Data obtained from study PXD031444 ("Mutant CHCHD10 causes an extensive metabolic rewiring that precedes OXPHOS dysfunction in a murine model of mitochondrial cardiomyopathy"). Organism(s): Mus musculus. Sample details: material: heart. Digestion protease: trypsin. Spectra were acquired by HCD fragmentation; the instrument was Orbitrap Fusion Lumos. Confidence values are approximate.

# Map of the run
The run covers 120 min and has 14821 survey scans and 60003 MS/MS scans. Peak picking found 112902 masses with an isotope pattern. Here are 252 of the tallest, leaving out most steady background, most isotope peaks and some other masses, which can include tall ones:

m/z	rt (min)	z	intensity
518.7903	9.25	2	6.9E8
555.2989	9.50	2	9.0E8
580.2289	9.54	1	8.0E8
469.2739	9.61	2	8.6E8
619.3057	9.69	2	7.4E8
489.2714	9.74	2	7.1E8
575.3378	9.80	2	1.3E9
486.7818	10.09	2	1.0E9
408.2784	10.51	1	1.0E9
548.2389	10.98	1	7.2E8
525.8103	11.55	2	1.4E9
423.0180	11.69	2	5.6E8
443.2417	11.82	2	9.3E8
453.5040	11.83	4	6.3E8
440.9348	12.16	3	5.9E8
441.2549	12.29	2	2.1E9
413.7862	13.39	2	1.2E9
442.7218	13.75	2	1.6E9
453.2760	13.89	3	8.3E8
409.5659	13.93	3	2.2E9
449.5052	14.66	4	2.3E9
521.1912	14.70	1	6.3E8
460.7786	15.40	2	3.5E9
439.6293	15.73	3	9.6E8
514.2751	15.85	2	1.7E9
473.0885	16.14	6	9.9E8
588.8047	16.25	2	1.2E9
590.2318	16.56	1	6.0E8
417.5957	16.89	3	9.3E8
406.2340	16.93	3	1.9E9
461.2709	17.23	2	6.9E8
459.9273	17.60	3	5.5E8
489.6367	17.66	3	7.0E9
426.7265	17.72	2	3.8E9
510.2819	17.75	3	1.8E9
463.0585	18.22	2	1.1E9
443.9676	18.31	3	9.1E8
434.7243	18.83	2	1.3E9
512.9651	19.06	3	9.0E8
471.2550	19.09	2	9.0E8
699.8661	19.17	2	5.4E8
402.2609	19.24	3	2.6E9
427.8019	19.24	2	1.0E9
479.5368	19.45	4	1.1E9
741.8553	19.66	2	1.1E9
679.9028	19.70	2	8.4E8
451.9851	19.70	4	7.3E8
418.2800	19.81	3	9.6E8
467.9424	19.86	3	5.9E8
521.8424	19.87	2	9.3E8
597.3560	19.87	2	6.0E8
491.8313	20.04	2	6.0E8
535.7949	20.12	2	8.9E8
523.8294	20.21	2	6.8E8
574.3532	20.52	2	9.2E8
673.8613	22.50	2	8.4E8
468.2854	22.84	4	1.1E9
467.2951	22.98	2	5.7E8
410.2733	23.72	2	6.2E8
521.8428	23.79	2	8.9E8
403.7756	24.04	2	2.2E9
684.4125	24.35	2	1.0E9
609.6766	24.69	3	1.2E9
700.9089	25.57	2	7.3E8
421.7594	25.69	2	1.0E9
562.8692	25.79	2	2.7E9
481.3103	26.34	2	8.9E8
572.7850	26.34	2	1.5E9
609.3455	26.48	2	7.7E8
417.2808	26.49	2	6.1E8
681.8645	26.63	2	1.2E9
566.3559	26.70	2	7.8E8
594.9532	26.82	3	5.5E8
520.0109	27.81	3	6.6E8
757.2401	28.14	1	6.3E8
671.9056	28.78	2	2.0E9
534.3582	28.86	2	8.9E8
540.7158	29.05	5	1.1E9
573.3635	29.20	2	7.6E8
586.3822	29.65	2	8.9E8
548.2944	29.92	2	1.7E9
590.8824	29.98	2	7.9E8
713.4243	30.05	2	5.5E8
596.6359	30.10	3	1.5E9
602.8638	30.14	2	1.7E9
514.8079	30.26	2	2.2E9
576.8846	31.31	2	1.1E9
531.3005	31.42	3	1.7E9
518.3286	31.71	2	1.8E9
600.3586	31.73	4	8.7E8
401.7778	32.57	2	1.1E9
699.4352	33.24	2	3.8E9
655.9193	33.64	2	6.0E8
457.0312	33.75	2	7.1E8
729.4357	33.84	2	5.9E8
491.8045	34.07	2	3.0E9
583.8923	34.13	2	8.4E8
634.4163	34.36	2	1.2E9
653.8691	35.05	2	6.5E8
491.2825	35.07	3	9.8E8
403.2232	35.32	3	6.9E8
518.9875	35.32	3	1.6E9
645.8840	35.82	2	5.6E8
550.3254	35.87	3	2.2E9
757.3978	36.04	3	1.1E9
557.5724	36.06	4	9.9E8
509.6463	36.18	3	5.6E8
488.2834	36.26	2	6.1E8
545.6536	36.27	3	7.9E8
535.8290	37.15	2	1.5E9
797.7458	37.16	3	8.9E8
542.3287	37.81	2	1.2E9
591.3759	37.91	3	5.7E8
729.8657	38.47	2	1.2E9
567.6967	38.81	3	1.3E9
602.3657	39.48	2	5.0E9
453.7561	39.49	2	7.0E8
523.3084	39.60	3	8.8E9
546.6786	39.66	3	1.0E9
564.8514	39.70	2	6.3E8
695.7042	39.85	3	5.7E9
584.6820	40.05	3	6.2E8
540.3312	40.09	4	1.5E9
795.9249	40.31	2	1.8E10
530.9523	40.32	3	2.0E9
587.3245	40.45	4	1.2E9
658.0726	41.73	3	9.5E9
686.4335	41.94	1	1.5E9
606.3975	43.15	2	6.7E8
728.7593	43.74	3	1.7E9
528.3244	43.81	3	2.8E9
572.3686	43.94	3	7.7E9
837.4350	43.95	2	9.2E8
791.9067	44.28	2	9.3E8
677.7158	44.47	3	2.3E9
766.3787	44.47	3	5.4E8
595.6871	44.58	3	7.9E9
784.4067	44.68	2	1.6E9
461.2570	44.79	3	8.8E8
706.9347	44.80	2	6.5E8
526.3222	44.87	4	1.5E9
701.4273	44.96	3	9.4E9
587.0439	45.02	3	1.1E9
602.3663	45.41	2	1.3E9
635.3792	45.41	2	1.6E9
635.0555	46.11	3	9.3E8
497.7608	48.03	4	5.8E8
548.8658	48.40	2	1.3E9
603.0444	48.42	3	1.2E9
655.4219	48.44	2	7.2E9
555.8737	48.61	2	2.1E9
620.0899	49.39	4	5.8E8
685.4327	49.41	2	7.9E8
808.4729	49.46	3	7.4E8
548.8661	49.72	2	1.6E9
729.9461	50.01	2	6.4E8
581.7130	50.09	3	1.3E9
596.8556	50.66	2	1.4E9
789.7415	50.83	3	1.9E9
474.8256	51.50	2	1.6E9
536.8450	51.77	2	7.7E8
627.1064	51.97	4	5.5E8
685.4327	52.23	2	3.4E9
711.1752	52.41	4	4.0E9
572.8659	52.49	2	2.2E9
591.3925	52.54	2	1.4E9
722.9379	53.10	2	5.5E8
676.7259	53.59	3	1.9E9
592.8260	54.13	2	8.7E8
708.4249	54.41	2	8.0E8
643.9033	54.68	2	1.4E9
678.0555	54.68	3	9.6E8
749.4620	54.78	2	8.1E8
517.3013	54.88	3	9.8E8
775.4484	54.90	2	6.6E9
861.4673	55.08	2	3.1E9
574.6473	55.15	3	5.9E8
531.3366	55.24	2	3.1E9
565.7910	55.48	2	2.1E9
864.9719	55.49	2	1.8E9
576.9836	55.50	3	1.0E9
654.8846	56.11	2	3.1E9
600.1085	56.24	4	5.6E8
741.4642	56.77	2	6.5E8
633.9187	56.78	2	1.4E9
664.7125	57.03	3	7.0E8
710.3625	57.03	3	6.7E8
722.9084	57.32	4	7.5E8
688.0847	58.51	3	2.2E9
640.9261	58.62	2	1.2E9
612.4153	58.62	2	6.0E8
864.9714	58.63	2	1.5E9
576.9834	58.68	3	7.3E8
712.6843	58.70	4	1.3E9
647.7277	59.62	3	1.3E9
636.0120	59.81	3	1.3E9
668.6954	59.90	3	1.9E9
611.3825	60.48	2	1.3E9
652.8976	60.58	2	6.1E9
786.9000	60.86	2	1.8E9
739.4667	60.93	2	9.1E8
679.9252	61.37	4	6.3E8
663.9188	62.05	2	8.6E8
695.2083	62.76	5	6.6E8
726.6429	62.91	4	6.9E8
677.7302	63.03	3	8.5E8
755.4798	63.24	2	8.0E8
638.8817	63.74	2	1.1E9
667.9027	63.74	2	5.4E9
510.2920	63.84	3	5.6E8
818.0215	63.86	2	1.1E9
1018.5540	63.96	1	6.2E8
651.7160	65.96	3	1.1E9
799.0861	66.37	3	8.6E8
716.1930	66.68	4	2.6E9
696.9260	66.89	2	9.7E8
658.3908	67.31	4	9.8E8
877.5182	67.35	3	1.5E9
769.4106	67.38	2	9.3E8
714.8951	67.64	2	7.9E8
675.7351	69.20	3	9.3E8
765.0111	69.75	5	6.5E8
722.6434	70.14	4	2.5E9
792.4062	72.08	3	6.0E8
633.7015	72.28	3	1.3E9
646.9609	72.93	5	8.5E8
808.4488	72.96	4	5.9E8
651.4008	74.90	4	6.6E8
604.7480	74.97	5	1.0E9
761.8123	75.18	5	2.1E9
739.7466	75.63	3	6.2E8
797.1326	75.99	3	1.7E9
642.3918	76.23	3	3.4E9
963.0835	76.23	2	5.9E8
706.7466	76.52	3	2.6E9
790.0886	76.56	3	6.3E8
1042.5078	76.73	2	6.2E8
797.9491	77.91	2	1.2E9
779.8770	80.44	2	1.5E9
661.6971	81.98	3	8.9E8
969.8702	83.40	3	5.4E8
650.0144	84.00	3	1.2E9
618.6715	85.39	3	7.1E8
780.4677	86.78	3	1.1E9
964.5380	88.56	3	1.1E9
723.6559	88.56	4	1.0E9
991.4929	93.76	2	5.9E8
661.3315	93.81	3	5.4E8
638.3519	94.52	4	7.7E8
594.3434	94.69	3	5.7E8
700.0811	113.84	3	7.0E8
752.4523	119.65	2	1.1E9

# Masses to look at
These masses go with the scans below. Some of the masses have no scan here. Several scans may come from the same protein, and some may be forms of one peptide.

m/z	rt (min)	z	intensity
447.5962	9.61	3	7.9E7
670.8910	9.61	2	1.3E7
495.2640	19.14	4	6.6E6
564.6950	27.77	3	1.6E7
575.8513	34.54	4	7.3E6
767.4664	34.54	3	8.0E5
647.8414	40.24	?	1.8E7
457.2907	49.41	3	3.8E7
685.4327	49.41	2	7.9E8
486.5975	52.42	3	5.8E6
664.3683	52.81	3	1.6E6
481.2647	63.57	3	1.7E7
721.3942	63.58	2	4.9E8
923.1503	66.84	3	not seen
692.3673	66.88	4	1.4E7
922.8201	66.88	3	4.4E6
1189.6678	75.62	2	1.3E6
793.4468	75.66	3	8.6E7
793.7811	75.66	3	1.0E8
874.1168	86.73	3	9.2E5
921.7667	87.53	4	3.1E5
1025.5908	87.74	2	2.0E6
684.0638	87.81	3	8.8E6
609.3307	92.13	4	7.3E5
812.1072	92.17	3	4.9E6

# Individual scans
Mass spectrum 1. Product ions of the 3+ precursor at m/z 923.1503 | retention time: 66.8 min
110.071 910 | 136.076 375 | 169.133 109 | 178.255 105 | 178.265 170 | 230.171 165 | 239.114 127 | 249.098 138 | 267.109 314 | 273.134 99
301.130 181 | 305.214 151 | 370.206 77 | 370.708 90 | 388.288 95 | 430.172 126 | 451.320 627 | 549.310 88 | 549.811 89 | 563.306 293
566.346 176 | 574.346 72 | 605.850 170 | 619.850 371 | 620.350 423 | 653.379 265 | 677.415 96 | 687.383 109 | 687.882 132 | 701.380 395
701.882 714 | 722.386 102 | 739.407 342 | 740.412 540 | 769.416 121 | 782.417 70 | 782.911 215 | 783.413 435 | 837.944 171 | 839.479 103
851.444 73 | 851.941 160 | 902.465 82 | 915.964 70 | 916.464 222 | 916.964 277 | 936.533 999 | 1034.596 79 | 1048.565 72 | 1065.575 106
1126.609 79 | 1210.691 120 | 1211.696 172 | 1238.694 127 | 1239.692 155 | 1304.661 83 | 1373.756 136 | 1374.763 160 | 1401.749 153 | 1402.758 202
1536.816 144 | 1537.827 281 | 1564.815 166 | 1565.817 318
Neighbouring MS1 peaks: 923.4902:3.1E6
Call: (tmtpro)-RYDLLC(cam)LYYHEPVSSDK(tmtpro) isolated at M+1
ID confidence: very high
Runners-up: none found
From: Calsequestrin-2 (Casq2, O09161)
Fragment ions:
y1+ 451.320
y2+ 566.346
y3+ 653.379
y4+ 740.412
y4++ 370.708
y5+ 839.479
y6+ 936.533
y7+ 1065.575
b3+ 739.407
b3++ 370.206
b6++ 563.306
b7+ 1238.694
b7++ 619.850
b8+ 1401.749
b8++ 701.380
b9+ 1564.815
b9++ 782.911
b10++ 851.444
b11++ 915.964
b3-NH3+ 722.386
a7+ 1210.691
a8+ 1373.756
a9+ 1536.816
internal HE-CO 239.114
internal HE-H2O 249.098
internal HE 267.109
internal YH-CO 273.134
internal YH 301.130
internal YHE 430.172
imm. H 110.071
imm. Y 136.076
whole tag 305.214
b7++ 13C 620.350
b8++ 13C 701.882
b9++ 13C 783.413
b10++ 13C 851.941
b11++ 13C 916.464
b11++ 13C2 916.964
a7+ 13C 1211.696
b7+ 13C 1239.692
a8+ 13C 1374.763
b8+ 13C 1402.758
a9+ 13C 1537.827
b9+ 13C 1565.817

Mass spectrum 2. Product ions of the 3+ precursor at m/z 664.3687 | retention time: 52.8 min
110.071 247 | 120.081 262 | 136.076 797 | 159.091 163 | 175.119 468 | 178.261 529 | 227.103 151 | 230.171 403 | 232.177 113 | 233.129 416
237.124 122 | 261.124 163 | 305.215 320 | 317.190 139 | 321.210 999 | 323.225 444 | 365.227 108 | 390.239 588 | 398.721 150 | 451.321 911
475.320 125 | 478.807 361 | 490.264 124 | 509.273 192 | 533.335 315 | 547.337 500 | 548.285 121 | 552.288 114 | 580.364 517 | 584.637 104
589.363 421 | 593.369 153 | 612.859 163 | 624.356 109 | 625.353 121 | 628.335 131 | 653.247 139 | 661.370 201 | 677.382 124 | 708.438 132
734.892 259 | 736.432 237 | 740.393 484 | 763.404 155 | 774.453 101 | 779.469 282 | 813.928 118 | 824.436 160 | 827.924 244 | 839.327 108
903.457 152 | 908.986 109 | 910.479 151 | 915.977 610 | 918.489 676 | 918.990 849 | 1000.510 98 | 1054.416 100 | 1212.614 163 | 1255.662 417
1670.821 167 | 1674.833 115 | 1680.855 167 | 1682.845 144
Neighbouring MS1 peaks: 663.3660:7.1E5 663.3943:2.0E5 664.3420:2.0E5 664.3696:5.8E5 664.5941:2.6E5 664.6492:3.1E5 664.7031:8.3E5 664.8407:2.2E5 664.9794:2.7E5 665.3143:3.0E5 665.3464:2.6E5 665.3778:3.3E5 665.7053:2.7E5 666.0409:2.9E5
Call: (tmtpro)-GLNFPTYDGK(tmtpro)DR
ID confidence: low
Runners-up: none found
From: Calsequestrin-2 (Casq2, O09161), if the peptide is right
Fragment ions:
y1+ 175.119
y4+ 779.469
y4++ 390.239
y8+ 1255.662
y8++ 628.335
b2+ 475.320
b3+ 589.363
b4+ 736.432
b8+ 1212.614
b11++ 908.986
a4+ 708.438
imm. F 120.081
imm. Y 136.076
whole tag 305.215

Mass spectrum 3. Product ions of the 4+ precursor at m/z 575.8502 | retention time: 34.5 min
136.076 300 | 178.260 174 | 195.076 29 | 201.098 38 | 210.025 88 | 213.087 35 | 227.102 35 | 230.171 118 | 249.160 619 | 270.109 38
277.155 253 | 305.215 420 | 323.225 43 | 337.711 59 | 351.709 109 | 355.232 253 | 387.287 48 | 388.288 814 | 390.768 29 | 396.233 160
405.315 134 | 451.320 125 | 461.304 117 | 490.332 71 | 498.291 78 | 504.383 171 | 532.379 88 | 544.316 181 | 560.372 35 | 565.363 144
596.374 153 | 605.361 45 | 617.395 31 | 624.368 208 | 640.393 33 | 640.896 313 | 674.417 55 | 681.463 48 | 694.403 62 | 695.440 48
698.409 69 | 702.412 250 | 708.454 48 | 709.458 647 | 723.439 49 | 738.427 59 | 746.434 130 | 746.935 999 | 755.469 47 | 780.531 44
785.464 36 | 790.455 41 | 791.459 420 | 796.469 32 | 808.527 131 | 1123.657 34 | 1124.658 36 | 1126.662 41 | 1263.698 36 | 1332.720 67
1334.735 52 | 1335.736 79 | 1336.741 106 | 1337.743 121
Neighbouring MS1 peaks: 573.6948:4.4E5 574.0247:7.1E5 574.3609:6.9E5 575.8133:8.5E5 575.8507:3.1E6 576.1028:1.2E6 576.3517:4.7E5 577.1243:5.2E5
Call: LYK(tmtpro)VPDGK(tmtpro)PENK(tmtpro)
ID confidence: very high
Runners-up: none found
From: Inorganic pyrophosphatase 2, mitochondrial (Ppa2, Q91VM9)
Fragment ions:
y1+ 451.320
y2+ 565.363
y3+ 694.403
y4+ 791.459
y4++ 396.233
y6++ 640.896
y7++ 698.409
y8++ 746.935
y8+++ 498.291
y9++ 796.469
b2+ 277.155
b3+ 709.458
b3++ 355.232
b4+ 808.527
b8++ 755.469
y8-NH3++ 738.427
a2+ 249.160
a3+ 681.463
a4+ 780.531
internal PD 213.087
internal PE 227.102
internal PDG 270.109
internal GK(tmtpro) 490.332
internal K(tmtpro)V-CO 504.383
internal K(tmtpro)V 532.379
internal YK(tmtpro) 596.374
internal DGK(tmtpro) 605.361
internal YK(tmtpro)V 695.440
internal PDGK(tmtpro) 702.412
imm. Y 136.076
whole tag 305.215

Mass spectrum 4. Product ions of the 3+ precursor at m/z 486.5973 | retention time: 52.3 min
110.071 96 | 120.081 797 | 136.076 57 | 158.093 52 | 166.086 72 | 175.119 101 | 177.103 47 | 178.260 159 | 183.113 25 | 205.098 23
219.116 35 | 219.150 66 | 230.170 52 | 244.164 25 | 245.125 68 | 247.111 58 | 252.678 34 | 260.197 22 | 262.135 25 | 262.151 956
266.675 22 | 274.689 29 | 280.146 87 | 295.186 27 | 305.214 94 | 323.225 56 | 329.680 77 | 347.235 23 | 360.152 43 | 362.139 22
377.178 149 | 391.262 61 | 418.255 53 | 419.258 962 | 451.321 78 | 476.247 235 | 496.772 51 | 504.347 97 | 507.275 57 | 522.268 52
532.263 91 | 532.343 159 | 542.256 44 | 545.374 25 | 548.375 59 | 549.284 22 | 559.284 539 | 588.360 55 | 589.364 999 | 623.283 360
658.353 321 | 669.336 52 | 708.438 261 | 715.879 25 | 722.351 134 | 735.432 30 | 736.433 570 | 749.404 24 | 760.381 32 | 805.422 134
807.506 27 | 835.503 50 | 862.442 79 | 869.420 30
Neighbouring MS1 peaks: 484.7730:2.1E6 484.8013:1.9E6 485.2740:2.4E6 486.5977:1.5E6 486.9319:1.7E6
Call: (tmtpro)-NIGFVM(ox)VDSR
ID confidence: very high
Runners-up: none found
From: Calsequestrin-2 (Casq2, O09161)
Fragment ions:
y1+ 175.119
y2+ 262.151
y3+ 377.178
y4+ 476.247
y5+ 623.283
y6+ 722.351
y7+ 869.420
b1+ 419.258
b2+ 532.343
b3+ 589.364
b4+ 736.433
b5+ 835.503
y1-NH3+ 158.093
y2-NH3+ 245.125
y3-NH3+ 360.152
y5-CH4SO+ 559.284
y6-CH4SO+ 658.353
y7-CH4SO+ 805.422
y8-CH4SO+ 862.442
a1+ 391.262
a2+ 504.347
a4+ 708.438
a5+ 807.506
internal GF-CO 177.103
internal GF 205.098
internal VM(ox)-CO 219.116
internal VM(ox) 247.111
internal M(ox)VD 362.139
imm. F 120.081
whole tag 305.214

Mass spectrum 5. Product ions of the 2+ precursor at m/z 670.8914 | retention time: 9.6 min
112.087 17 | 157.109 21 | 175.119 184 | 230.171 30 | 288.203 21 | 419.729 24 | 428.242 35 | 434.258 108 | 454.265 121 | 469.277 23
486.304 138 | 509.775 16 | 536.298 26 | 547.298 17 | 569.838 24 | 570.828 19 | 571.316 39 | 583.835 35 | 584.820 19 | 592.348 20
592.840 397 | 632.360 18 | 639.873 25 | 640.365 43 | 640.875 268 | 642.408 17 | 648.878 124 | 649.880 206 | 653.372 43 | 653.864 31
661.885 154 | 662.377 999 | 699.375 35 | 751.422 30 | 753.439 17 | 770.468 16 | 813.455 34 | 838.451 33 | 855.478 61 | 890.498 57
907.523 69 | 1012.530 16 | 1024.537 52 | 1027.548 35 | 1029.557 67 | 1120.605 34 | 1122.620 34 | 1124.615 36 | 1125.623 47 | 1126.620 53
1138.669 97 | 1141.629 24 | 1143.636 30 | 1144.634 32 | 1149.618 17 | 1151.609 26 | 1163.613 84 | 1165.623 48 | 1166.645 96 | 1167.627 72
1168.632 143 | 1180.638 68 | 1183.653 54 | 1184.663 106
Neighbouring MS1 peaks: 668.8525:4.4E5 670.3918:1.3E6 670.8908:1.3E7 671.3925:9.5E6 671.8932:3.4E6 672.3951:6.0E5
Call: (tmtpro)-EHQRPTLR
ID confidence: very high
Runners-up: none found
From: Calsequestrin-2 (Casq2, O09161)
Fragment ions:
y1+ 175.119
y2+ 288.203
y4+ 486.304
y5+ 642.408
y6+ 770.468
y7+ 907.523
y7++ 454.265
b1+ 434.258
b2+ 571.316
b3+ 699.375
b4+ 855.478
b4++ 428.242
b7++ 583.835
y1-H2O+ 157.109
y4-NH3+ 469.277
y6-NH3+ 753.439
y7-NH3+ 890.498
b4-NH3+ 838.451
b4-NH3++ 419.729
precursor-H2O++ 661.885
precursor-NH3++ 662.377
imm. R-NH3 112.087

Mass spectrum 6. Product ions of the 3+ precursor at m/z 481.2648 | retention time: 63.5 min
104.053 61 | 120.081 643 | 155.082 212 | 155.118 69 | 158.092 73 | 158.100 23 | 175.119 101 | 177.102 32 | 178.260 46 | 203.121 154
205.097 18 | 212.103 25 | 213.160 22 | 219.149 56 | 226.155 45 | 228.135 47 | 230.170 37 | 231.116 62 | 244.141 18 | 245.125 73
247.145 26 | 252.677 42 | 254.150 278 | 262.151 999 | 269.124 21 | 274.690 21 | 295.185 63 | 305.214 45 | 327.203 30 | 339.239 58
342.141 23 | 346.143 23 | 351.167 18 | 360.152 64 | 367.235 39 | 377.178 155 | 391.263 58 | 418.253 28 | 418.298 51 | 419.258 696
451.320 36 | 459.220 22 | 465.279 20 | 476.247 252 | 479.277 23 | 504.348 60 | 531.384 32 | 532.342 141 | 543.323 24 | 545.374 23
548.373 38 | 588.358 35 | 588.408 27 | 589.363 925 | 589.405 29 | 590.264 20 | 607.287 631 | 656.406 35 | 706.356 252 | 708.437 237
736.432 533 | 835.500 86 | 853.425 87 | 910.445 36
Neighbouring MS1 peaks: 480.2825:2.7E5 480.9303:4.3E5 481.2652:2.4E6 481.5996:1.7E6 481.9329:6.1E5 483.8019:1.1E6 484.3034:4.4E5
Compared with scan 4, this peptide measures about 16.00 Da lighter. Recurring here: that scan's b2+, b3+, b4+, b5+, y1+, y2+, y3+ and y4+. Moved by the same mass: scan 4's y5+ to 607.287, y6+ to 706.356, y7+ to 853.425.
Call: (tmtpro)-NIGFVMVDSR
ID confidence: very high
Runners-up: none found
From: Calsequestrin-2 (Casq2, O09161)
Fragment ions:
y1+ 175.119
y2+ 262.151
y3+ 377.178
y4+ 476.247
y5+ 607.287
y6+ 706.356
y7+ 853.425
y8+ 910.445
b1+ 419.258
b2+ 532.342
b3+ 589.363
b4+ 736.432
b5+ 835.500
y1-NH3+ 158.092
y2-H2O+ 244.141
y2-NH3+ 245.125
y3-NH3+ 360.152
y4-NH3+ 459.220
y5-NH3+ 590.264
a1+ 391.263
a2+ 504.348
a4+ 708.437
internal GF-CO 177.102
internal VM-CO 203.121
internal GF 205.097
internal FV-CO 219.149
internal VM 231.116
internal FV 247.145
internal MVD 346.143
imm. M 104.053
imm. F 120.081
whole tag 305.214

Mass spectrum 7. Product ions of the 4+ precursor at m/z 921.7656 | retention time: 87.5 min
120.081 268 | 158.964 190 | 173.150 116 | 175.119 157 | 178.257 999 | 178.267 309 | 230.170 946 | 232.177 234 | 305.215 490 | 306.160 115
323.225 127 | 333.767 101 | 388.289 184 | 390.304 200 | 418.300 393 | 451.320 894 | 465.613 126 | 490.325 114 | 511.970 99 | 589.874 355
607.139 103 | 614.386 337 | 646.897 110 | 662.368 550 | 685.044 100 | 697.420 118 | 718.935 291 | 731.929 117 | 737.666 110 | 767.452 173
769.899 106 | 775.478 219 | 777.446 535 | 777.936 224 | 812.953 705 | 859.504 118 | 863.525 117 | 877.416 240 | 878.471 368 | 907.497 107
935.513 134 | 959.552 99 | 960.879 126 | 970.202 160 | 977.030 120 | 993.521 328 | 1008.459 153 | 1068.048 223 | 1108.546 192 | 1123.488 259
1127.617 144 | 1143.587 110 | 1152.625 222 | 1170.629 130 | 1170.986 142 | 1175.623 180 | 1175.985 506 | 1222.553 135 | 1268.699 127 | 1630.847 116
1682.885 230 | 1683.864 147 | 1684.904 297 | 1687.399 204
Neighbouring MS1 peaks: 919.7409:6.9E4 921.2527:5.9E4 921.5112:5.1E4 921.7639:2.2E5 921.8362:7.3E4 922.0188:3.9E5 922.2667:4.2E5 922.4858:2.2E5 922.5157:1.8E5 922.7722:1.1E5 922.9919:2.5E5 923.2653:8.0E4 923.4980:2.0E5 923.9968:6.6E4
Call: (tmtpro)-IEDQTK(tmtpro)LLGFFK(tmtpro)NEDSEYYK(tmtpro)
ID confidence: high
Runners-up: none found
From: Calsequestrin-2 (Casq2, O09161)
Fragment ions:
y1+ 451.320
y2+ 614.386
y3+ 777.446
y5+ 993.521
y6+ 1108.546
y12++ 1068.048
b1+ 418.300
b3+ 662.368
b7++ 718.935
b8++ 775.478
b14+++ 859.504
a1+ 390.304
imm. F 120.081
whole tag 305.215

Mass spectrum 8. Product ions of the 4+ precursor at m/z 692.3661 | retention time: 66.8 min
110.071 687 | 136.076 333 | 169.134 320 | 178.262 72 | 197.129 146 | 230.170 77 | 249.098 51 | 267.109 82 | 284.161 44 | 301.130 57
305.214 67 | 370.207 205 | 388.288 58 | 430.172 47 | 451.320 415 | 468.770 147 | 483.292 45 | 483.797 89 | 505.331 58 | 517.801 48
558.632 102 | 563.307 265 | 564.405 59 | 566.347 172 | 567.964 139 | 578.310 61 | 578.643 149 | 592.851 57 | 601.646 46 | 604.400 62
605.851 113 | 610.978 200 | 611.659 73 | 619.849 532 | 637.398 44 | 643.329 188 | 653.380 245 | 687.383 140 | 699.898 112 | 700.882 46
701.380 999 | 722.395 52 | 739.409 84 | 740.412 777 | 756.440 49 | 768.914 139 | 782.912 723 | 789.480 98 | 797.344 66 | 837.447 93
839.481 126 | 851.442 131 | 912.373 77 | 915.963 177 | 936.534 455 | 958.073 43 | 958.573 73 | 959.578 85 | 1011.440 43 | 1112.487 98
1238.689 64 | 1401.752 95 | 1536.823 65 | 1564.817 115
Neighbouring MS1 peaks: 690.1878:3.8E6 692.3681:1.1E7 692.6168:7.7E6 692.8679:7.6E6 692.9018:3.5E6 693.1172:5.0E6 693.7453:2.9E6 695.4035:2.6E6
Call: (tmtpro)-RYDLLC(cam)LYYHEPVSSDK(tmtpro)
ID confidence: very high
Runners-up: none found
From: Calsequestrin-2 (Casq2, O09161)
Fragment ions:
y1+ 451.320
y2+ 566.347
y3+ 653.380
y4+ 740.412
y5+ 839.481
y6+ 936.534
y6++ 468.770
b3+ 739.409
b3++ 370.207
b5++ 483.292
b6++ 563.307
b7+ 1238.689
b7++ 619.849
b8+ 1401.752
b8++ 701.380
b9+ 1564.817
b9++ 782.912
b10++ 851.442
b10+++ 567.964
b11++ 915.963
b11+++ 610.978
b12+++ 643.329
y4-H2O+ 722.395
a9+ 1536.823
internal PV-CO 169.134
internal PV 197.129
internal HE-H2O 249.098
internal HE 267.109
internal PVS 284.161
internal YH 301.130
internal YHE 430.172
imm. H 110.071
imm. Y 136.076
whole tag 305.214

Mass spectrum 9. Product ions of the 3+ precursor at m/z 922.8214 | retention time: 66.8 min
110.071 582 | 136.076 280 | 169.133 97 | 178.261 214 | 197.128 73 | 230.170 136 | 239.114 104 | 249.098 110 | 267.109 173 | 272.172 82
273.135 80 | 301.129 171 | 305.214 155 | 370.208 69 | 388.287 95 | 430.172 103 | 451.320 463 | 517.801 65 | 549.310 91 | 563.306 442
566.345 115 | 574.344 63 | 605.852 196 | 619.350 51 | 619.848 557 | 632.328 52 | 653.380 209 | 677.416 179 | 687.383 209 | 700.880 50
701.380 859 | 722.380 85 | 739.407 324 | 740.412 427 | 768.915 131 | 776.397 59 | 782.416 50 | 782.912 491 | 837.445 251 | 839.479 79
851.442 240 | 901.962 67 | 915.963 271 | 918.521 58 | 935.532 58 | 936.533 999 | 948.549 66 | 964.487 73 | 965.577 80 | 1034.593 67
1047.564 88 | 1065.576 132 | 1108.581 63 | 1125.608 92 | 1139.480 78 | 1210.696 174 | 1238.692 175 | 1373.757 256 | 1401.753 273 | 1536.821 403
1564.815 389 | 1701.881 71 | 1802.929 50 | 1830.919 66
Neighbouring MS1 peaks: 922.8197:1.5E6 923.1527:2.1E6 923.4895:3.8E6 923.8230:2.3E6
Same neutral mass as scan 8, in a different charge state and at about the same time. The peaks in common include that scan's b10++, b11++, y1+, y2+, y3+, y4+, y5+ and y6+.
Call: (tmtpro)-RYDLLC(cam)LYYHEPVSSDK(tmtpro)
ID confidence: very high
Runners-up: none found
From: Calsequestrin-2 (Casq2, O09161)
Fragment ions:
y1+ 451.320
y2+ 566.345
y3+ 653.380
y4+ 740.412
y5+ 839.479
y6+ 936.533
y7+ 1065.576
b3+ 739.407
b3++ 370.208
b5+ 965.577
b6+ 1125.608
b6++ 563.306
b7+ 1238.692
b7++ 619.848
b8+ 1401.753
b8++ 701.380
b9+ 1564.815
b9++ 782.912
b10+ 1701.881
b10++ 851.442
b11+ 1830.919
b11++ 915.963
b12++ 964.487
y6-H2O+ 918.521
y7-H2O+ 1047.564
b3-NH3+ 722.380
b5-NH3+ 948.549
b6-NH3+ 1108.581
a7+ 1210.696
a8+ 1373.757
a9+ 1536.821
a11+ 1802.929
internal PV-CO 169.133
internal PV 197.128
internal HE-CO 239.114
internal HE-H2O 249.098
internal HE 267.109
internal YH-CO 273.135
internal YH 301.129
internal YHE 430.172
imm. H 110.071
imm. Y 136.076
whole tag 305.214

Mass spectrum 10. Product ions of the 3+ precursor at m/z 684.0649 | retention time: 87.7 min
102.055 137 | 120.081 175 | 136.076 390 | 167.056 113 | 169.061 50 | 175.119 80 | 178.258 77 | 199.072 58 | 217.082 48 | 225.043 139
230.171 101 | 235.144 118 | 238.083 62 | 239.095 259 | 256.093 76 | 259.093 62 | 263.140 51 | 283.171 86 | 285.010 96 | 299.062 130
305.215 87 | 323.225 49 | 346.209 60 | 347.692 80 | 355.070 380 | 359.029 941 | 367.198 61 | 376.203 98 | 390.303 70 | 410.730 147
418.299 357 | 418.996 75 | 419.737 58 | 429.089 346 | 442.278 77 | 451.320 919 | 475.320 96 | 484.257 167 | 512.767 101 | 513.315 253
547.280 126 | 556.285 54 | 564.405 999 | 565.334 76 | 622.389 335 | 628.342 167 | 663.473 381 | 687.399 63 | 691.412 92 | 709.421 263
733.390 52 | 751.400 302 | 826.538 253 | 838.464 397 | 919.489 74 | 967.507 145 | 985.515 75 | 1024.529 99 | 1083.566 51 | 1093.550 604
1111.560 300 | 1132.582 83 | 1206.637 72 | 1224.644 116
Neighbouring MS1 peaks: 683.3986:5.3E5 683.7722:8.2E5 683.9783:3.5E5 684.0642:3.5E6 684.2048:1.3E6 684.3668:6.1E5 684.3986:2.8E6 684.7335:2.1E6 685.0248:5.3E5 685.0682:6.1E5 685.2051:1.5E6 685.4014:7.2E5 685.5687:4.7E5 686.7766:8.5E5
Call: (tmtpro)-LGFSEEGSLYVLK(tmtpro)
ID confidence: very high
Runners-up: none found
From: Calsequestrin-2 (Casq2, O09161)
Fragment ions:
y1+ 451.320
y2+ 564.405
y3+ 663.473
y4+ 826.538
b1+ 418.299
b2+ 475.320
b3+ 622.389
b4+ 709.421
b5+ 838.464
b6+ 967.507
b7+ 1024.529
b8+ 1111.560
b9+ 1224.644
b4-H2O+ 691.412
b8-H2O+ 1093.550
b9-H2O+ 1206.637
a1+ 390.303
a8+ 1083.566
internal SE-H2O 199.072
internal SE 217.082
internal YV-CO 235.144
internal EE 259.093
internal YV 263.140
imm. E 102.055
imm. F 120.081
imm. Y 136.076
whole tag 305.215

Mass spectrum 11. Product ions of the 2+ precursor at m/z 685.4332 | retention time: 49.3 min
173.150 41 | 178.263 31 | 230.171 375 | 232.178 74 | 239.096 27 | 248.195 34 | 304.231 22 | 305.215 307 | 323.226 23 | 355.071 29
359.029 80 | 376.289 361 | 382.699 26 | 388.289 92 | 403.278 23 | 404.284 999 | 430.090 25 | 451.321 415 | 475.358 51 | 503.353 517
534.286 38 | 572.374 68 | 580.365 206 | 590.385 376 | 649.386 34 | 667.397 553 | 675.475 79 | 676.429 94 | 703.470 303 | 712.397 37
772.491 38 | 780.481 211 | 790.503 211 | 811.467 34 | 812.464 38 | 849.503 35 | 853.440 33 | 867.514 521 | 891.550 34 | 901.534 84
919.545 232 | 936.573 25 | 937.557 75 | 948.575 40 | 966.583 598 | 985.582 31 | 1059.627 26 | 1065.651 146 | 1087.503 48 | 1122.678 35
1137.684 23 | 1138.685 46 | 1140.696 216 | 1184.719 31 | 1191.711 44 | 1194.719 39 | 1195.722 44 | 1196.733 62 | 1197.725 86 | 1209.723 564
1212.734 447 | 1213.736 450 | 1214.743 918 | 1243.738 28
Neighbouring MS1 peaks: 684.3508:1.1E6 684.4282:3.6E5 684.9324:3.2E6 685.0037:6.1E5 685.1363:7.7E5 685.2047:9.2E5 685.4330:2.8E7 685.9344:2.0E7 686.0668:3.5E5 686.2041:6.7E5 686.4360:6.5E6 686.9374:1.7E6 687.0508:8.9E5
Call: (tmtpro)-VVSLSEK(tmtpro)
ID confidence: very high
Runners-up: none found
From: Calsequestrin-2 (Casq2, O09161)
Fragment ions:
y1+ 451.321
y2+ 580.365
y3+ 667.397
y4+ 780.481
y5+ 867.514
y6+ 966.583
b1+ 404.284
b2+ 503.353
b3+ 590.385
b4+ 703.470
b5+ 790.503
b6+ 919.545
y3-H2O+ 649.386
y5-H2O+ 849.503
y6-H2O+ 948.575
b3-H2O+ 572.374
b5-H2O+ 772.491
b6-H2O+ 901.534
a1+ 376.289
a2+ 475.358
a4+ 675.475
a6+ 891.550
precursor-H2O++ 676.429
whole tag 305.215

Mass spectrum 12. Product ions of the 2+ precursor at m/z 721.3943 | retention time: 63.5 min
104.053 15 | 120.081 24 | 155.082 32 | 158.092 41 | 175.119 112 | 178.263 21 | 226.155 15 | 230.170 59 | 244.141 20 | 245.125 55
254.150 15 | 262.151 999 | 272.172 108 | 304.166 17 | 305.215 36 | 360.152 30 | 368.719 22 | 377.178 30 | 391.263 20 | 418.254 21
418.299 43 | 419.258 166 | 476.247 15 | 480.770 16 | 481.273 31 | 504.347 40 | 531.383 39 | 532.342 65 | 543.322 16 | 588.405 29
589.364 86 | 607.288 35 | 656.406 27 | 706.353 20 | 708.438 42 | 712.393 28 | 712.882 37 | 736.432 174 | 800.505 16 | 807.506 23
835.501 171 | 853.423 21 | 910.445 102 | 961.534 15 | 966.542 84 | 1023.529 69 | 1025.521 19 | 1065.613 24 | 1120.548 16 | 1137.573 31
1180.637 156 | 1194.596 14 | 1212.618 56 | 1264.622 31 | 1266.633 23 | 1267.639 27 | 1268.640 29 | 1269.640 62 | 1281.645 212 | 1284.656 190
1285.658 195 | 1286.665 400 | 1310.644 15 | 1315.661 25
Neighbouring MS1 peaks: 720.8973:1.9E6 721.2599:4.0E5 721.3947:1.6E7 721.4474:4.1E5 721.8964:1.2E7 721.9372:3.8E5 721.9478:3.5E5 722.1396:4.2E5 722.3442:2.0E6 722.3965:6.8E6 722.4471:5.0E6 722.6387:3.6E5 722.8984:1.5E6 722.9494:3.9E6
Same neutral mass as scan 6, at another charge and at about the same time. The peaks in common include scan 6's y1+, y2+, y3+, y4+, y5+, y6+, y7+ and y8+.
Call: (tmtpro)-NIGFVMVDSR
ID confidence: very high
Runners-up: none found
From: Calsequestrin-2 (Casq2, O09161)
Fragment ions:
y1+ 175.119
y2+ 262.151
y3+ 377.178
y4+ 476.247
y5+ 607.288
y6+ 706.353
y7+ 853.423
y8+ 910.445
y9+ 1023.529
b1+ 419.258
b2+ 532.342
b3+ 589.364
b4+ 736.432
b5+ 835.501
b6+ 966.542
b7+ 1065.613
b8+ 1180.637
y1-NH3+ 158.092
y2-H2O+ 244.141
y2-NH3+ 245.125
y3-NH3+ 360.152
a1+ 391.263
a2+ 504.347
a4+ 708.438
a5+ 807.506
precursor-H2O++ 712.393
precursor-NH3++ 712.882
internal GFV 304.166
imm. M 104.053
imm. F 120.081
whole tag 305.215

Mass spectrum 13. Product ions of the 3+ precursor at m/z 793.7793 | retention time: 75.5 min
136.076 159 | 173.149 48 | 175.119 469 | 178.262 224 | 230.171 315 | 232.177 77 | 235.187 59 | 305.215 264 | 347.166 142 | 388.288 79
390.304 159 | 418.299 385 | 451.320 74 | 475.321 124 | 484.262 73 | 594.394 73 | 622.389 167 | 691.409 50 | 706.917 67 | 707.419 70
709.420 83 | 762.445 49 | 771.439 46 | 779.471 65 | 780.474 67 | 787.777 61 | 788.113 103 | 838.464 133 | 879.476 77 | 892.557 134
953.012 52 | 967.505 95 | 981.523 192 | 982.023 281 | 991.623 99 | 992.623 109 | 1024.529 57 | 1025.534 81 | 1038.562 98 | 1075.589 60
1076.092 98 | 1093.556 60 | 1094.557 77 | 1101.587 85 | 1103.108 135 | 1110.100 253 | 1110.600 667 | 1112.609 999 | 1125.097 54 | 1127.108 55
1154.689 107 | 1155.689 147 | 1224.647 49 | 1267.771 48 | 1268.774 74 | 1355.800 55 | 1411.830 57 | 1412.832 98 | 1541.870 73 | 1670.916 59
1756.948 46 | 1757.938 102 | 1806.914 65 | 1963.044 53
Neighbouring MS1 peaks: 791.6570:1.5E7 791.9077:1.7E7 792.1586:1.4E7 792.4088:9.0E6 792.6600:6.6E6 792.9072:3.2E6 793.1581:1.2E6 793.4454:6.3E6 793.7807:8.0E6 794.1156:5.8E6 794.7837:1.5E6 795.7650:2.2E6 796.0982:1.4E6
Call: (tmtpro)-LGFSEEGSLYVLK(tmtpro)GDR isolated at M+1
ID confidence: very high
Runners-up: none found
From: Calsequestrin-2 (Casq2, O09161)
Fragment ions:
y1+ 175.119
y3+ 347.166
y4+ 779.471
y5+ 892.557
y6+ 991.623
y7+ 1154.689
y8+ 1267.771
y10+ 1411.830
y13+ 1756.948
b1+ 418.299
b2+ 475.321
b3+ 622.389
b4+ 709.420
b5+ 838.464
b6+ 967.505
b7+ 1024.529
b9+ 1224.647
y4-NH3+ 762.445
b4-H2O+ 691.409
b8-H2O+ 1093.556
a1+ 390.304
a3+ 594.394
precursor-NH3+++ 787.777
imm. Y 136.076
whole tag 305.215
y4+ 13C 780.474
precursor-NH3+++ 13C 788.113
y6+ 13C 992.623
b7+ 13C 1025.534
b8-H2O+ 13C 1094.557
y7+ 13C 1155.689
y8+ 13C 1268.774
y10+ 13C 1412.832
y13+ 13C 1757.938

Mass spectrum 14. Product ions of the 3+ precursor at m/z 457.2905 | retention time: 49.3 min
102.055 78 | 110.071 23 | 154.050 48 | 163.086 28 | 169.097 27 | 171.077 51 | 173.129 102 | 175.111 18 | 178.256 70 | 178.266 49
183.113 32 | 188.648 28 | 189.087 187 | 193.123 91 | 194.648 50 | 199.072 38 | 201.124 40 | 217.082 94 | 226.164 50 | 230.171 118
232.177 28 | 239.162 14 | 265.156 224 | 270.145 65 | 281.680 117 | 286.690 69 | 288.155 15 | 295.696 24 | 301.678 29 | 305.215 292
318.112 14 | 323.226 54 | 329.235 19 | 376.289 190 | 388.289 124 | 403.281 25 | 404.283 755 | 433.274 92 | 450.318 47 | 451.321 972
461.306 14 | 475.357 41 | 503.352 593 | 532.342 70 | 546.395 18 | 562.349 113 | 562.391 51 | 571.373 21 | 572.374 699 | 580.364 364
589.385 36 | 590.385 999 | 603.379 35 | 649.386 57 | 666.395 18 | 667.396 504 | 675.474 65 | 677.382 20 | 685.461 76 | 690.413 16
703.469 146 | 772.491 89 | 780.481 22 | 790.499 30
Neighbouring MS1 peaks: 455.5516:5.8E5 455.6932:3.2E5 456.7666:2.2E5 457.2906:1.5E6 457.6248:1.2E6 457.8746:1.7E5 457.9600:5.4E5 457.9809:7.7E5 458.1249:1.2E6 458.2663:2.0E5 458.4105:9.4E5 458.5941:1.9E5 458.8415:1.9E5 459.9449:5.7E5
The same neutral mass as scan 11, at another charge and at about the same time. The peaks in common include that scan's b2+, b3+, b4+, b5+, y1+, y2+, y3+ and y4+.
Call: (tmtpro)-VVSLSEK(tmtpro)
ID confidence: high
Runners-up: none found
From: Calsequestrin-2 (Casq2, O09161)
Fragment ions:
y1+ 451.321
y1++ 226.164
y2+ 580.364
y3+ 667.396
y4+ 780.481
b1+ 404.283
b2+ 503.352
b3+ 590.385
b4+ 703.469
b5+ 790.499
y2-H2O+ 562.349
y2-H2O++ 281.680
y3-H2O+ 649.386
b3-H2O+ 572.374
b4-H2O+ 685.461
b5-H2O+ 772.491
a1+ 376.289
a2+ 475.357
a3+ 562.391
a4+ 675.474
internal SL-CO 173.129
internal SL-H2O 183.113
internal SE-CO 189.087
internal SE-H2O 199.072
internal SL 201.124
internal SE 217.082
internal SLS-H2O 270.145
internal SLS 288.155
imm. E 102.055
whole tag 305.215

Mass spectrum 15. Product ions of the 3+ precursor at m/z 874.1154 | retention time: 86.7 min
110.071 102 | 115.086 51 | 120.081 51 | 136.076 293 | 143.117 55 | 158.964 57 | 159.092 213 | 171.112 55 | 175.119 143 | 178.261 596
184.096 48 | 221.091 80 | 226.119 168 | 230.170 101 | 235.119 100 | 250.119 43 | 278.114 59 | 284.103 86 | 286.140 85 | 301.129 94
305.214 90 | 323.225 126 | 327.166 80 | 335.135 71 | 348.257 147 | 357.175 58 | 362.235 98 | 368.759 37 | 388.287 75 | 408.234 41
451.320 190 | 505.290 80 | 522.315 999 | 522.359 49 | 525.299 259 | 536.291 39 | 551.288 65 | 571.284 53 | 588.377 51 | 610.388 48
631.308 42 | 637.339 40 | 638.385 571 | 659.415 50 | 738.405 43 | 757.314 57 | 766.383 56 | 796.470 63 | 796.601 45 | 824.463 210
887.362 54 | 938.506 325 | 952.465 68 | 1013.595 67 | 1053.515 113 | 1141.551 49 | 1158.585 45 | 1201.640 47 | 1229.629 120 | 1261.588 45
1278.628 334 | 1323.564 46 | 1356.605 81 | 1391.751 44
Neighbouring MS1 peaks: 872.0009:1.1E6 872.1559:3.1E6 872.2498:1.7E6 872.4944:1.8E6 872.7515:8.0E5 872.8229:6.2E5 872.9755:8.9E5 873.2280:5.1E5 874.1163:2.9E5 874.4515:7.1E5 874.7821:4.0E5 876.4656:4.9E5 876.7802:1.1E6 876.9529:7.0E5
Call: (tmtpro)-GYIWNYGALPQTWEDPHLR
ID confidence: very high
Runners-up: none found
From: Inorganic pyrophosphatase 2, mitochondrial (Ppa2, Q91VM9)
Fragment ions:
y1+ 175.119
y4+ 522.315
y5+ 637.339
y6+ 766.383
y7+ 952.465
y8+ 1053.515
y10+ 1278.628
b1+ 362.235
b2+ 525.299
b3+ 638.385
b4+ 824.463
b5+ 938.506
b7+ 1158.585
b8+ 1229.629
y3-NH3+ 408.234
y4-NH3+ 505.290
y10-NH3+ 1261.588
y10-NH3++ 631.308
b7-NH3+ 1141.551
a3+ 610.388
a4+ 796.470
a8+ 1201.640
internal YG 221.091
internal PQ 226.119
internal PH 235.119
internal NY-CO 250.119
internal NY 278.114
internal WN 301.129
internal PQT 327.166
internal NYG 335.135
internal PQTWED 757.314
imm. H 110.071
imm. Y 136.076
imm. W 159.092
whole tag 305.214

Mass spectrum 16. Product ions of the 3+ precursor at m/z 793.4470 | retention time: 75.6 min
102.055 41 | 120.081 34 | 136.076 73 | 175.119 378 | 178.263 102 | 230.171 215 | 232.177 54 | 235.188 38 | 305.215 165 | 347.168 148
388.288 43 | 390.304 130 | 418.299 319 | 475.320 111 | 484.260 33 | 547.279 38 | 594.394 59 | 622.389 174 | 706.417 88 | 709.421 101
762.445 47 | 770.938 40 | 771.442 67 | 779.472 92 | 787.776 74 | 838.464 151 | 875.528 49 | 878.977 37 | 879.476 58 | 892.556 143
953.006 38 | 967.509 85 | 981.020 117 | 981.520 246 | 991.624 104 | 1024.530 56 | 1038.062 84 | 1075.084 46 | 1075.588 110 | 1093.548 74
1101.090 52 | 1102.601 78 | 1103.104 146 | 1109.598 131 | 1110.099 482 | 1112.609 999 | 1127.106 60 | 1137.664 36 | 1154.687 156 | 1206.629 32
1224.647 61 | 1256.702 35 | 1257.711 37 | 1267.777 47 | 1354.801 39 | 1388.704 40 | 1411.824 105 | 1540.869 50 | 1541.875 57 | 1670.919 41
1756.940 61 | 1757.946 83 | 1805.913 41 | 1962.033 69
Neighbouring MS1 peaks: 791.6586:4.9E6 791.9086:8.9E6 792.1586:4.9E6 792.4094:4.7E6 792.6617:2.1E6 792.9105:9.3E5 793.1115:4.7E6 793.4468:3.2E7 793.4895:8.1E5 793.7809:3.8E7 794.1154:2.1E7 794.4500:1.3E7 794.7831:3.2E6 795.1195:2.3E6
Against scan 10, this peptide measures about 328.15 Da heavier. Recurring here: that scan's b1+, b2+, b3+, b4+, b5+, b6+, b7+ and b9+. Shifted by that mass: that scan's y1+ to 779.472 (y4+ here), y2+ to 892.556 (y5+ here), y3+ to 991.624 (y6+ here), y4+ to 1154.687 (y7+ here).
Call: (tmtpro)-LGFSEEGSLYVLK(tmtpro)GDR
ID confidence: very high
Runners-up: none found
From: Calsequestrin-2 (Casq2, O09161)
Fragment ions:
y1+ 175.119
y3+ 347.168
y4+ 779.472
y5+ 892.556
y6+ 991.624
y7+ 1154.687
y8+ 1267.777
y9+ 1354.801
y10+ 1411.824
y10++ 706.417
y11+ 1540.869
y11++ 770.938
y13+ 1756.940
y13++ 878.977
y15++ 981.020
b1+ 418.299
b2+ 475.320
b3+ 622.389
b4+ 709.421
b5+ 838.464
b6+ 967.509
b7+ 1024.530
b9+ 1224.647
b15++ 1102.601
y4-NH3+ 762.445
y5-NH3+ 875.528
y7-NH3+ 1137.664
b8-H2O+ 1093.548
b9-H2O+ 1206.629
a1+ 390.304
a3+ 594.394
precursor-NH3+++ 787.776
imm. E 102.055
imm. F 120.081
imm. Y 136.076
whole tag 305.215
y11++ 13C 771.442
y13++ 13C 879.476
y15++ 13C 981.520
b15++ 13C 1103.104
y11+ 13C 1541.875
y13+ 13C 1757.946

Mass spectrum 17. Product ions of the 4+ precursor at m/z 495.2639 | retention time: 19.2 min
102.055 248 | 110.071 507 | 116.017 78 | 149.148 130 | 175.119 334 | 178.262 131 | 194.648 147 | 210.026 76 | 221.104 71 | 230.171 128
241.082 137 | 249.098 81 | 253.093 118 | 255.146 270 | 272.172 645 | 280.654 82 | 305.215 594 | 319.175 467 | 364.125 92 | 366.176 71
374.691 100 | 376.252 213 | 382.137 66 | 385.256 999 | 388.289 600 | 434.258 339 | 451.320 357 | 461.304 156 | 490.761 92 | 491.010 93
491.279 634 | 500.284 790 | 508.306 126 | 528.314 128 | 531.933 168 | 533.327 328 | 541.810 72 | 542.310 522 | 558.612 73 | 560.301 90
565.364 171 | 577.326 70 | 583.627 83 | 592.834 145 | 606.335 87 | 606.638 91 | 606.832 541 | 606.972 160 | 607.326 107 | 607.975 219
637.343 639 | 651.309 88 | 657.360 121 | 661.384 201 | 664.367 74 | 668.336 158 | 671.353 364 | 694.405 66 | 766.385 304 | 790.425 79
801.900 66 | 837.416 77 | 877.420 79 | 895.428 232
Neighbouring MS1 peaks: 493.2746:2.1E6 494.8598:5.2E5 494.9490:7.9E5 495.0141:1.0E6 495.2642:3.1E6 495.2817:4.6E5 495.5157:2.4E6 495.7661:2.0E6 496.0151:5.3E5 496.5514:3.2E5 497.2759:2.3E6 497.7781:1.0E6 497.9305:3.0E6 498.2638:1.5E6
Call: (tmtpro)-ADC(cam)K(tmtpro)EEHDIPR
ID confidence: very high
Runners-up: none found
From: Inorganic pyrophosphatase 2, mitochondrial (Ppa2, Q91VM9)
Fragment ions:
y1+ 175.119
y2+ 272.172
y3+ 385.256
y4+ 500.284
y5+ 637.343
y5++ 319.175
y6+ 766.385
y7+ 895.428
y8++ 664.367
y10++ 801.900
b1+ 376.252
b2+ 491.279
b3+ 651.309
b4++ 542.310
b5++ 606.832
b6++ 671.353
b8+++ 531.933
y2-NH3+ 255.146
y6-H2O++ 374.691
y7-H2O+ 877.420
precursor-H2O++++ 490.761
precursor-NH3++++ 491.010
internal HD 253.093
internal EHD-H2O 364.125
internal HDI 366.176
internal EHD 382.137
internal DC(cam)K(tmtpro)E 837.416
imm. E 102.055
imm. H 110.071
whole tag 305.215

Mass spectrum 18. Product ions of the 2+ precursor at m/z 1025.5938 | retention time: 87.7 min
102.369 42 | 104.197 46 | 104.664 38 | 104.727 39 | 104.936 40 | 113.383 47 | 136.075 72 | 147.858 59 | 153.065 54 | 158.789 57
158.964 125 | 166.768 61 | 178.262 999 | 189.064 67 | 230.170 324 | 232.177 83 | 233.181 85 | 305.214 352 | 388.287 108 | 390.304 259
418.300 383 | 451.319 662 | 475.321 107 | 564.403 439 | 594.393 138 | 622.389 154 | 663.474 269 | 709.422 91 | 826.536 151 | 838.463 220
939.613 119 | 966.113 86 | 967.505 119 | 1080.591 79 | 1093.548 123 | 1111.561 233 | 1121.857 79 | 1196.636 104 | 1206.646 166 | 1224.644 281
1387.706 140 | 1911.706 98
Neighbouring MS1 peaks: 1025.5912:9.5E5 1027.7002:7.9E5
The same neutral mass as scan 10, in a different charge state and at about the same time. Recurring here: scan 10's b5+, b6+, b8+, b9+, y1+, y2+, y3+ and y4+.
Call: (tmtpro)-LGFSEEGSLYVLK(tmtpro)
ID confidence: very high
Runners-up: none found
From: Calsequestrin-2 (Casq2, O09161)
Fragment ions:
y1+ 451.319
y2+ 564.403
y3+ 663.474
y4+ 826.536
y5+ 939.613
b1+ 418.300
b2+ 475.321
b3+ 622.389
b4+ 709.422
b5+ 838.463
b6+ 967.505
b8+ 1111.561
b9+ 1224.644
b10+ 1387.706
b8-H2O+ 1093.548
a1+ 390.304
a3+ 594.393
imm. Y 136.075
whole tag 305.214

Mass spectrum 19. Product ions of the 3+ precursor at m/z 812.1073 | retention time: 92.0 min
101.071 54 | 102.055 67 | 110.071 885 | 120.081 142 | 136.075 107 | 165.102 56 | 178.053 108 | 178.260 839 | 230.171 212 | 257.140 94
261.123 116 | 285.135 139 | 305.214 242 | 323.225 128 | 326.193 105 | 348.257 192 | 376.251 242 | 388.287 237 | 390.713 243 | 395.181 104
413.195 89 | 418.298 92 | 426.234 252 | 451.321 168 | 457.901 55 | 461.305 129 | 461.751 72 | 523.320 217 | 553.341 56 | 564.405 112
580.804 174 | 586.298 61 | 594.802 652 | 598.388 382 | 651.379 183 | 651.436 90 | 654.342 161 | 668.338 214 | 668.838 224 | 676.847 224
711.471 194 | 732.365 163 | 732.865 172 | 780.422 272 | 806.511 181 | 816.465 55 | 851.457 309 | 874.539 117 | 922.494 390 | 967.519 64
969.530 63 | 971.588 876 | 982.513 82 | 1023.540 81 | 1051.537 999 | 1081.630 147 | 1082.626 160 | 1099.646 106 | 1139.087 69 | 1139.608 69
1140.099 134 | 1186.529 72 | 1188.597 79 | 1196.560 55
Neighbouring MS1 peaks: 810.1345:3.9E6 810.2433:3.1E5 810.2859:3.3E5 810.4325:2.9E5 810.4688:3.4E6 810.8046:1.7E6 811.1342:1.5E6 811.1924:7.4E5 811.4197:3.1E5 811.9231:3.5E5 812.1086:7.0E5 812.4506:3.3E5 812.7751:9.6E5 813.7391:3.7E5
Call: (tmtpro)-AFQEAAEHFQPYIK(tmtpro)F
ID confidence: very high
Runners-up: none found
From: Calsequestrin-2 (Casq2, O09161)
Fragment ions:
y2+ 598.388
y3+ 711.471
y4+ 874.539
y5+ 971.588
y6+ 1099.646
b1+ 376.251
b2+ 523.320
b3+ 651.379
b4+ 780.422
b5+ 851.457
b6+ 922.494
b7+ 1051.537
b8+ 1188.597
b8++ 594.802
b9++ 668.338
b10++ 732.365
y6-NH3+ 1082.626
a1+ 348.257
a7+ 1023.540
internal HF-CO 257.140
internal PY 261.123
internal HF 285.135
internal HFQ 413.195
internal PYIK(tmtpro) 806.511
imm. Q 101.071
imm. E 102.055
imm. H 110.071
imm. F 120.081
imm. Y 136.075
whole tag 305.214
b9++ 13C 668.838
b10++ 13C 732.865

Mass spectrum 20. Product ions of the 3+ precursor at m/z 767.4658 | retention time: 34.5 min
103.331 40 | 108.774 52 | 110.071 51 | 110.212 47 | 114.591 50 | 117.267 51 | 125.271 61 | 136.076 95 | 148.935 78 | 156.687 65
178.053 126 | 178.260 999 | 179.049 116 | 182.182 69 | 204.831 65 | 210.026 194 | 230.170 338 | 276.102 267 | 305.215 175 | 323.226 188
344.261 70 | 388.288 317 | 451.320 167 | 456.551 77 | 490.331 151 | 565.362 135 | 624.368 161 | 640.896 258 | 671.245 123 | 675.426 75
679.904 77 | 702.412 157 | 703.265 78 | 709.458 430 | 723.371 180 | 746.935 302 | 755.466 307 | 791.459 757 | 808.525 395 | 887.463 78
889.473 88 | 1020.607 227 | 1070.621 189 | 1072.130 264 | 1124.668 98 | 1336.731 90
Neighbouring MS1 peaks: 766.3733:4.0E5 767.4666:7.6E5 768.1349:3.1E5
Same neutral mass as scan 3, at another charge and at about the same time. Shared peaks include that scan's b3+, b4+, b8++, y1+, y2+, y4+, y6++ and y8++.
Call: LYK(tmtpro)VPDGK(tmtpro)PENK(tmtpro)
ID confidence: very high
Runners-up: none found
From: Inorganic pyrophosphatase 2, mitochondrial (Ppa2, Q91VM9)
Fragment ions:
y1+ 451.320
y2+ 565.362
y4+ 791.459
y6++ 640.896
y8++ 746.935
b3+ 709.458
b4+ 808.525
b6+ 1020.607
b8++ 755.466
internal PDGK(tmtpro) 702.412
imm. Y 136.076
whole tag 305.215

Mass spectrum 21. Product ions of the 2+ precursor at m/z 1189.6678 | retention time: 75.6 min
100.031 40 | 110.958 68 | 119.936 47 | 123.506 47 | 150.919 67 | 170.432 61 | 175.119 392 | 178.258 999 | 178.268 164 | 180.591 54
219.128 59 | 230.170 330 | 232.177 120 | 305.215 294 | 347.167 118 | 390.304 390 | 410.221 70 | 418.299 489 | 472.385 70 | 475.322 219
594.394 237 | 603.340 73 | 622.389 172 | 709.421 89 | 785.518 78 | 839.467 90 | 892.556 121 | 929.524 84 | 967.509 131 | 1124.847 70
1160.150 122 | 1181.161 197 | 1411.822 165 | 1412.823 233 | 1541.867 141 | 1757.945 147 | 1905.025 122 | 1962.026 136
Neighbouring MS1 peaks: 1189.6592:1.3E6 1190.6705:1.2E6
Same neutral mass as scan 16, in a different charge state and at about the same time. Shared peaks include that scan's b2+, b3+, b4+, b6+, y1+, y3+, y5+ and y10+.
Call: (tmtpro)-LGFSEEGSLYVLK(tmtpro)GDR
ID confidence: very high
Runners-up: none found
From: Calsequestrin-2 (Casq2, O09161)
Fragment ions:
y1+ 175.119
y3+ 347.167
y5+ 892.556
y10+ 1411.822
b1+ 418.299
b2+ 475.322
b3+ 622.389
b4+ 709.421
b6+ 967.509
a1+ 390.304
a3+ 594.394
precursor-NH3++ 1181.161
whole tag 305.215
y10+ 13C 1412.823

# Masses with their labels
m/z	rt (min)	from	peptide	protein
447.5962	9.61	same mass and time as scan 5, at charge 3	(tmtpro)-EHQRPTLR	Casq2
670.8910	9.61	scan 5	(tmtpro)-EHQRPTLR	Casq2
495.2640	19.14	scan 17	(tmtpro)-ADC(cam)K(tmtpro)EEHDIPR	Ppa2
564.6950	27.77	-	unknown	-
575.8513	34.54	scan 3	LYK(tmtpro)VPDGK(tmtpro)PENK(tmtpro)	Ppa2
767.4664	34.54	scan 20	LYK(tmtpro)VPDGK(tmtpro)PENK(tmtpro)	Ppa2
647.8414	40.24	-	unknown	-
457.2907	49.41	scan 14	(tmtpro)-VVSLSEK(tmtpro)	Casq2
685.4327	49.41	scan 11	(tmtpro)-VVSLSEK(tmtpro)	Casq2
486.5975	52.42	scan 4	(tmtpro)-NIGFVM(ox)VDSR	Casq2
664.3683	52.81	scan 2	(tmtpro)-GLNFPTYDGK(tmtpro)DR (uncertain)	Casq2, if the peptide is right
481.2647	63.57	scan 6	(tmtpro)-NIGFVMVDSR	Casq2
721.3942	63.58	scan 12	(tmtpro)-NIGFVMVDSR	Casq2
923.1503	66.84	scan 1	(tmtpro)-RYDLLC(cam)LYYHEPVSSDK(tmtpro) isolated at M+1	Casq2
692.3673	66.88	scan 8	(tmtpro)-RYDLLC(cam)LYYHEPVSSDK(tmtpro)	Casq2
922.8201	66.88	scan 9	(tmtpro)-RYDLLC(cam)LYYHEPVSSDK(tmtpro)	Casq2
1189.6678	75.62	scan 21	(tmtpro)-LGFSEEGSLYVLK(tmtpro)GDR	Casq2
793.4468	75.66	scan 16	(tmtpro)-LGFSEEGSLYVLK(tmtpro)GDR	Casq2
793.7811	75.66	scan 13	(tmtpro)-LGFSEEGSLYVLK(tmtpro)GDR isolated at M+1	Casq2
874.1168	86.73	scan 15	(tmtpro)-GYIWNYGALPQTWEDPHLR	Ppa2
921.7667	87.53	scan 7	(tmtpro)-IEDQTK(tmtpro)LLGFFK(tmtpro)NEDSEYYK(tmtpro)	Casq2
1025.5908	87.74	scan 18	(tmtpro)-LGFSEEGSLYVLK(tmtpro)	Casq2
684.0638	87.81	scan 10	(tmtpro)-LGFSEEGSLYVLK(tmtpro)	Casq2
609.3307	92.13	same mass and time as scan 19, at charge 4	(tmtpro)-AFQEAAEHFQPYIK(tmtpro)F	Casq2
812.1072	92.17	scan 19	(tmtpro)-AFQEAAEHFQPYIK(tmtpro)F	Casq2

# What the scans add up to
- Scans 1, 4, 5, 6, 7, 8, 9, 10, 11, 12, 13, 14, 16, 18, 19 and 21: 8 peptides of Calsequestrin-2 (Casq2, O09161). These scans cover residues 34-40, 48-64, 88-97, 106-121, 161-195 and 243-250 of its 415 residues. Scan 2 may belong here too.
- Scans 3, 15, 17 and 20: 3 peptides of Inorganic pyrophosphatase 2, mitochondrial (Ppa2, Q91VM9). These scans cover residues 65-75, 132-150 and 235-246 of its 330 residues.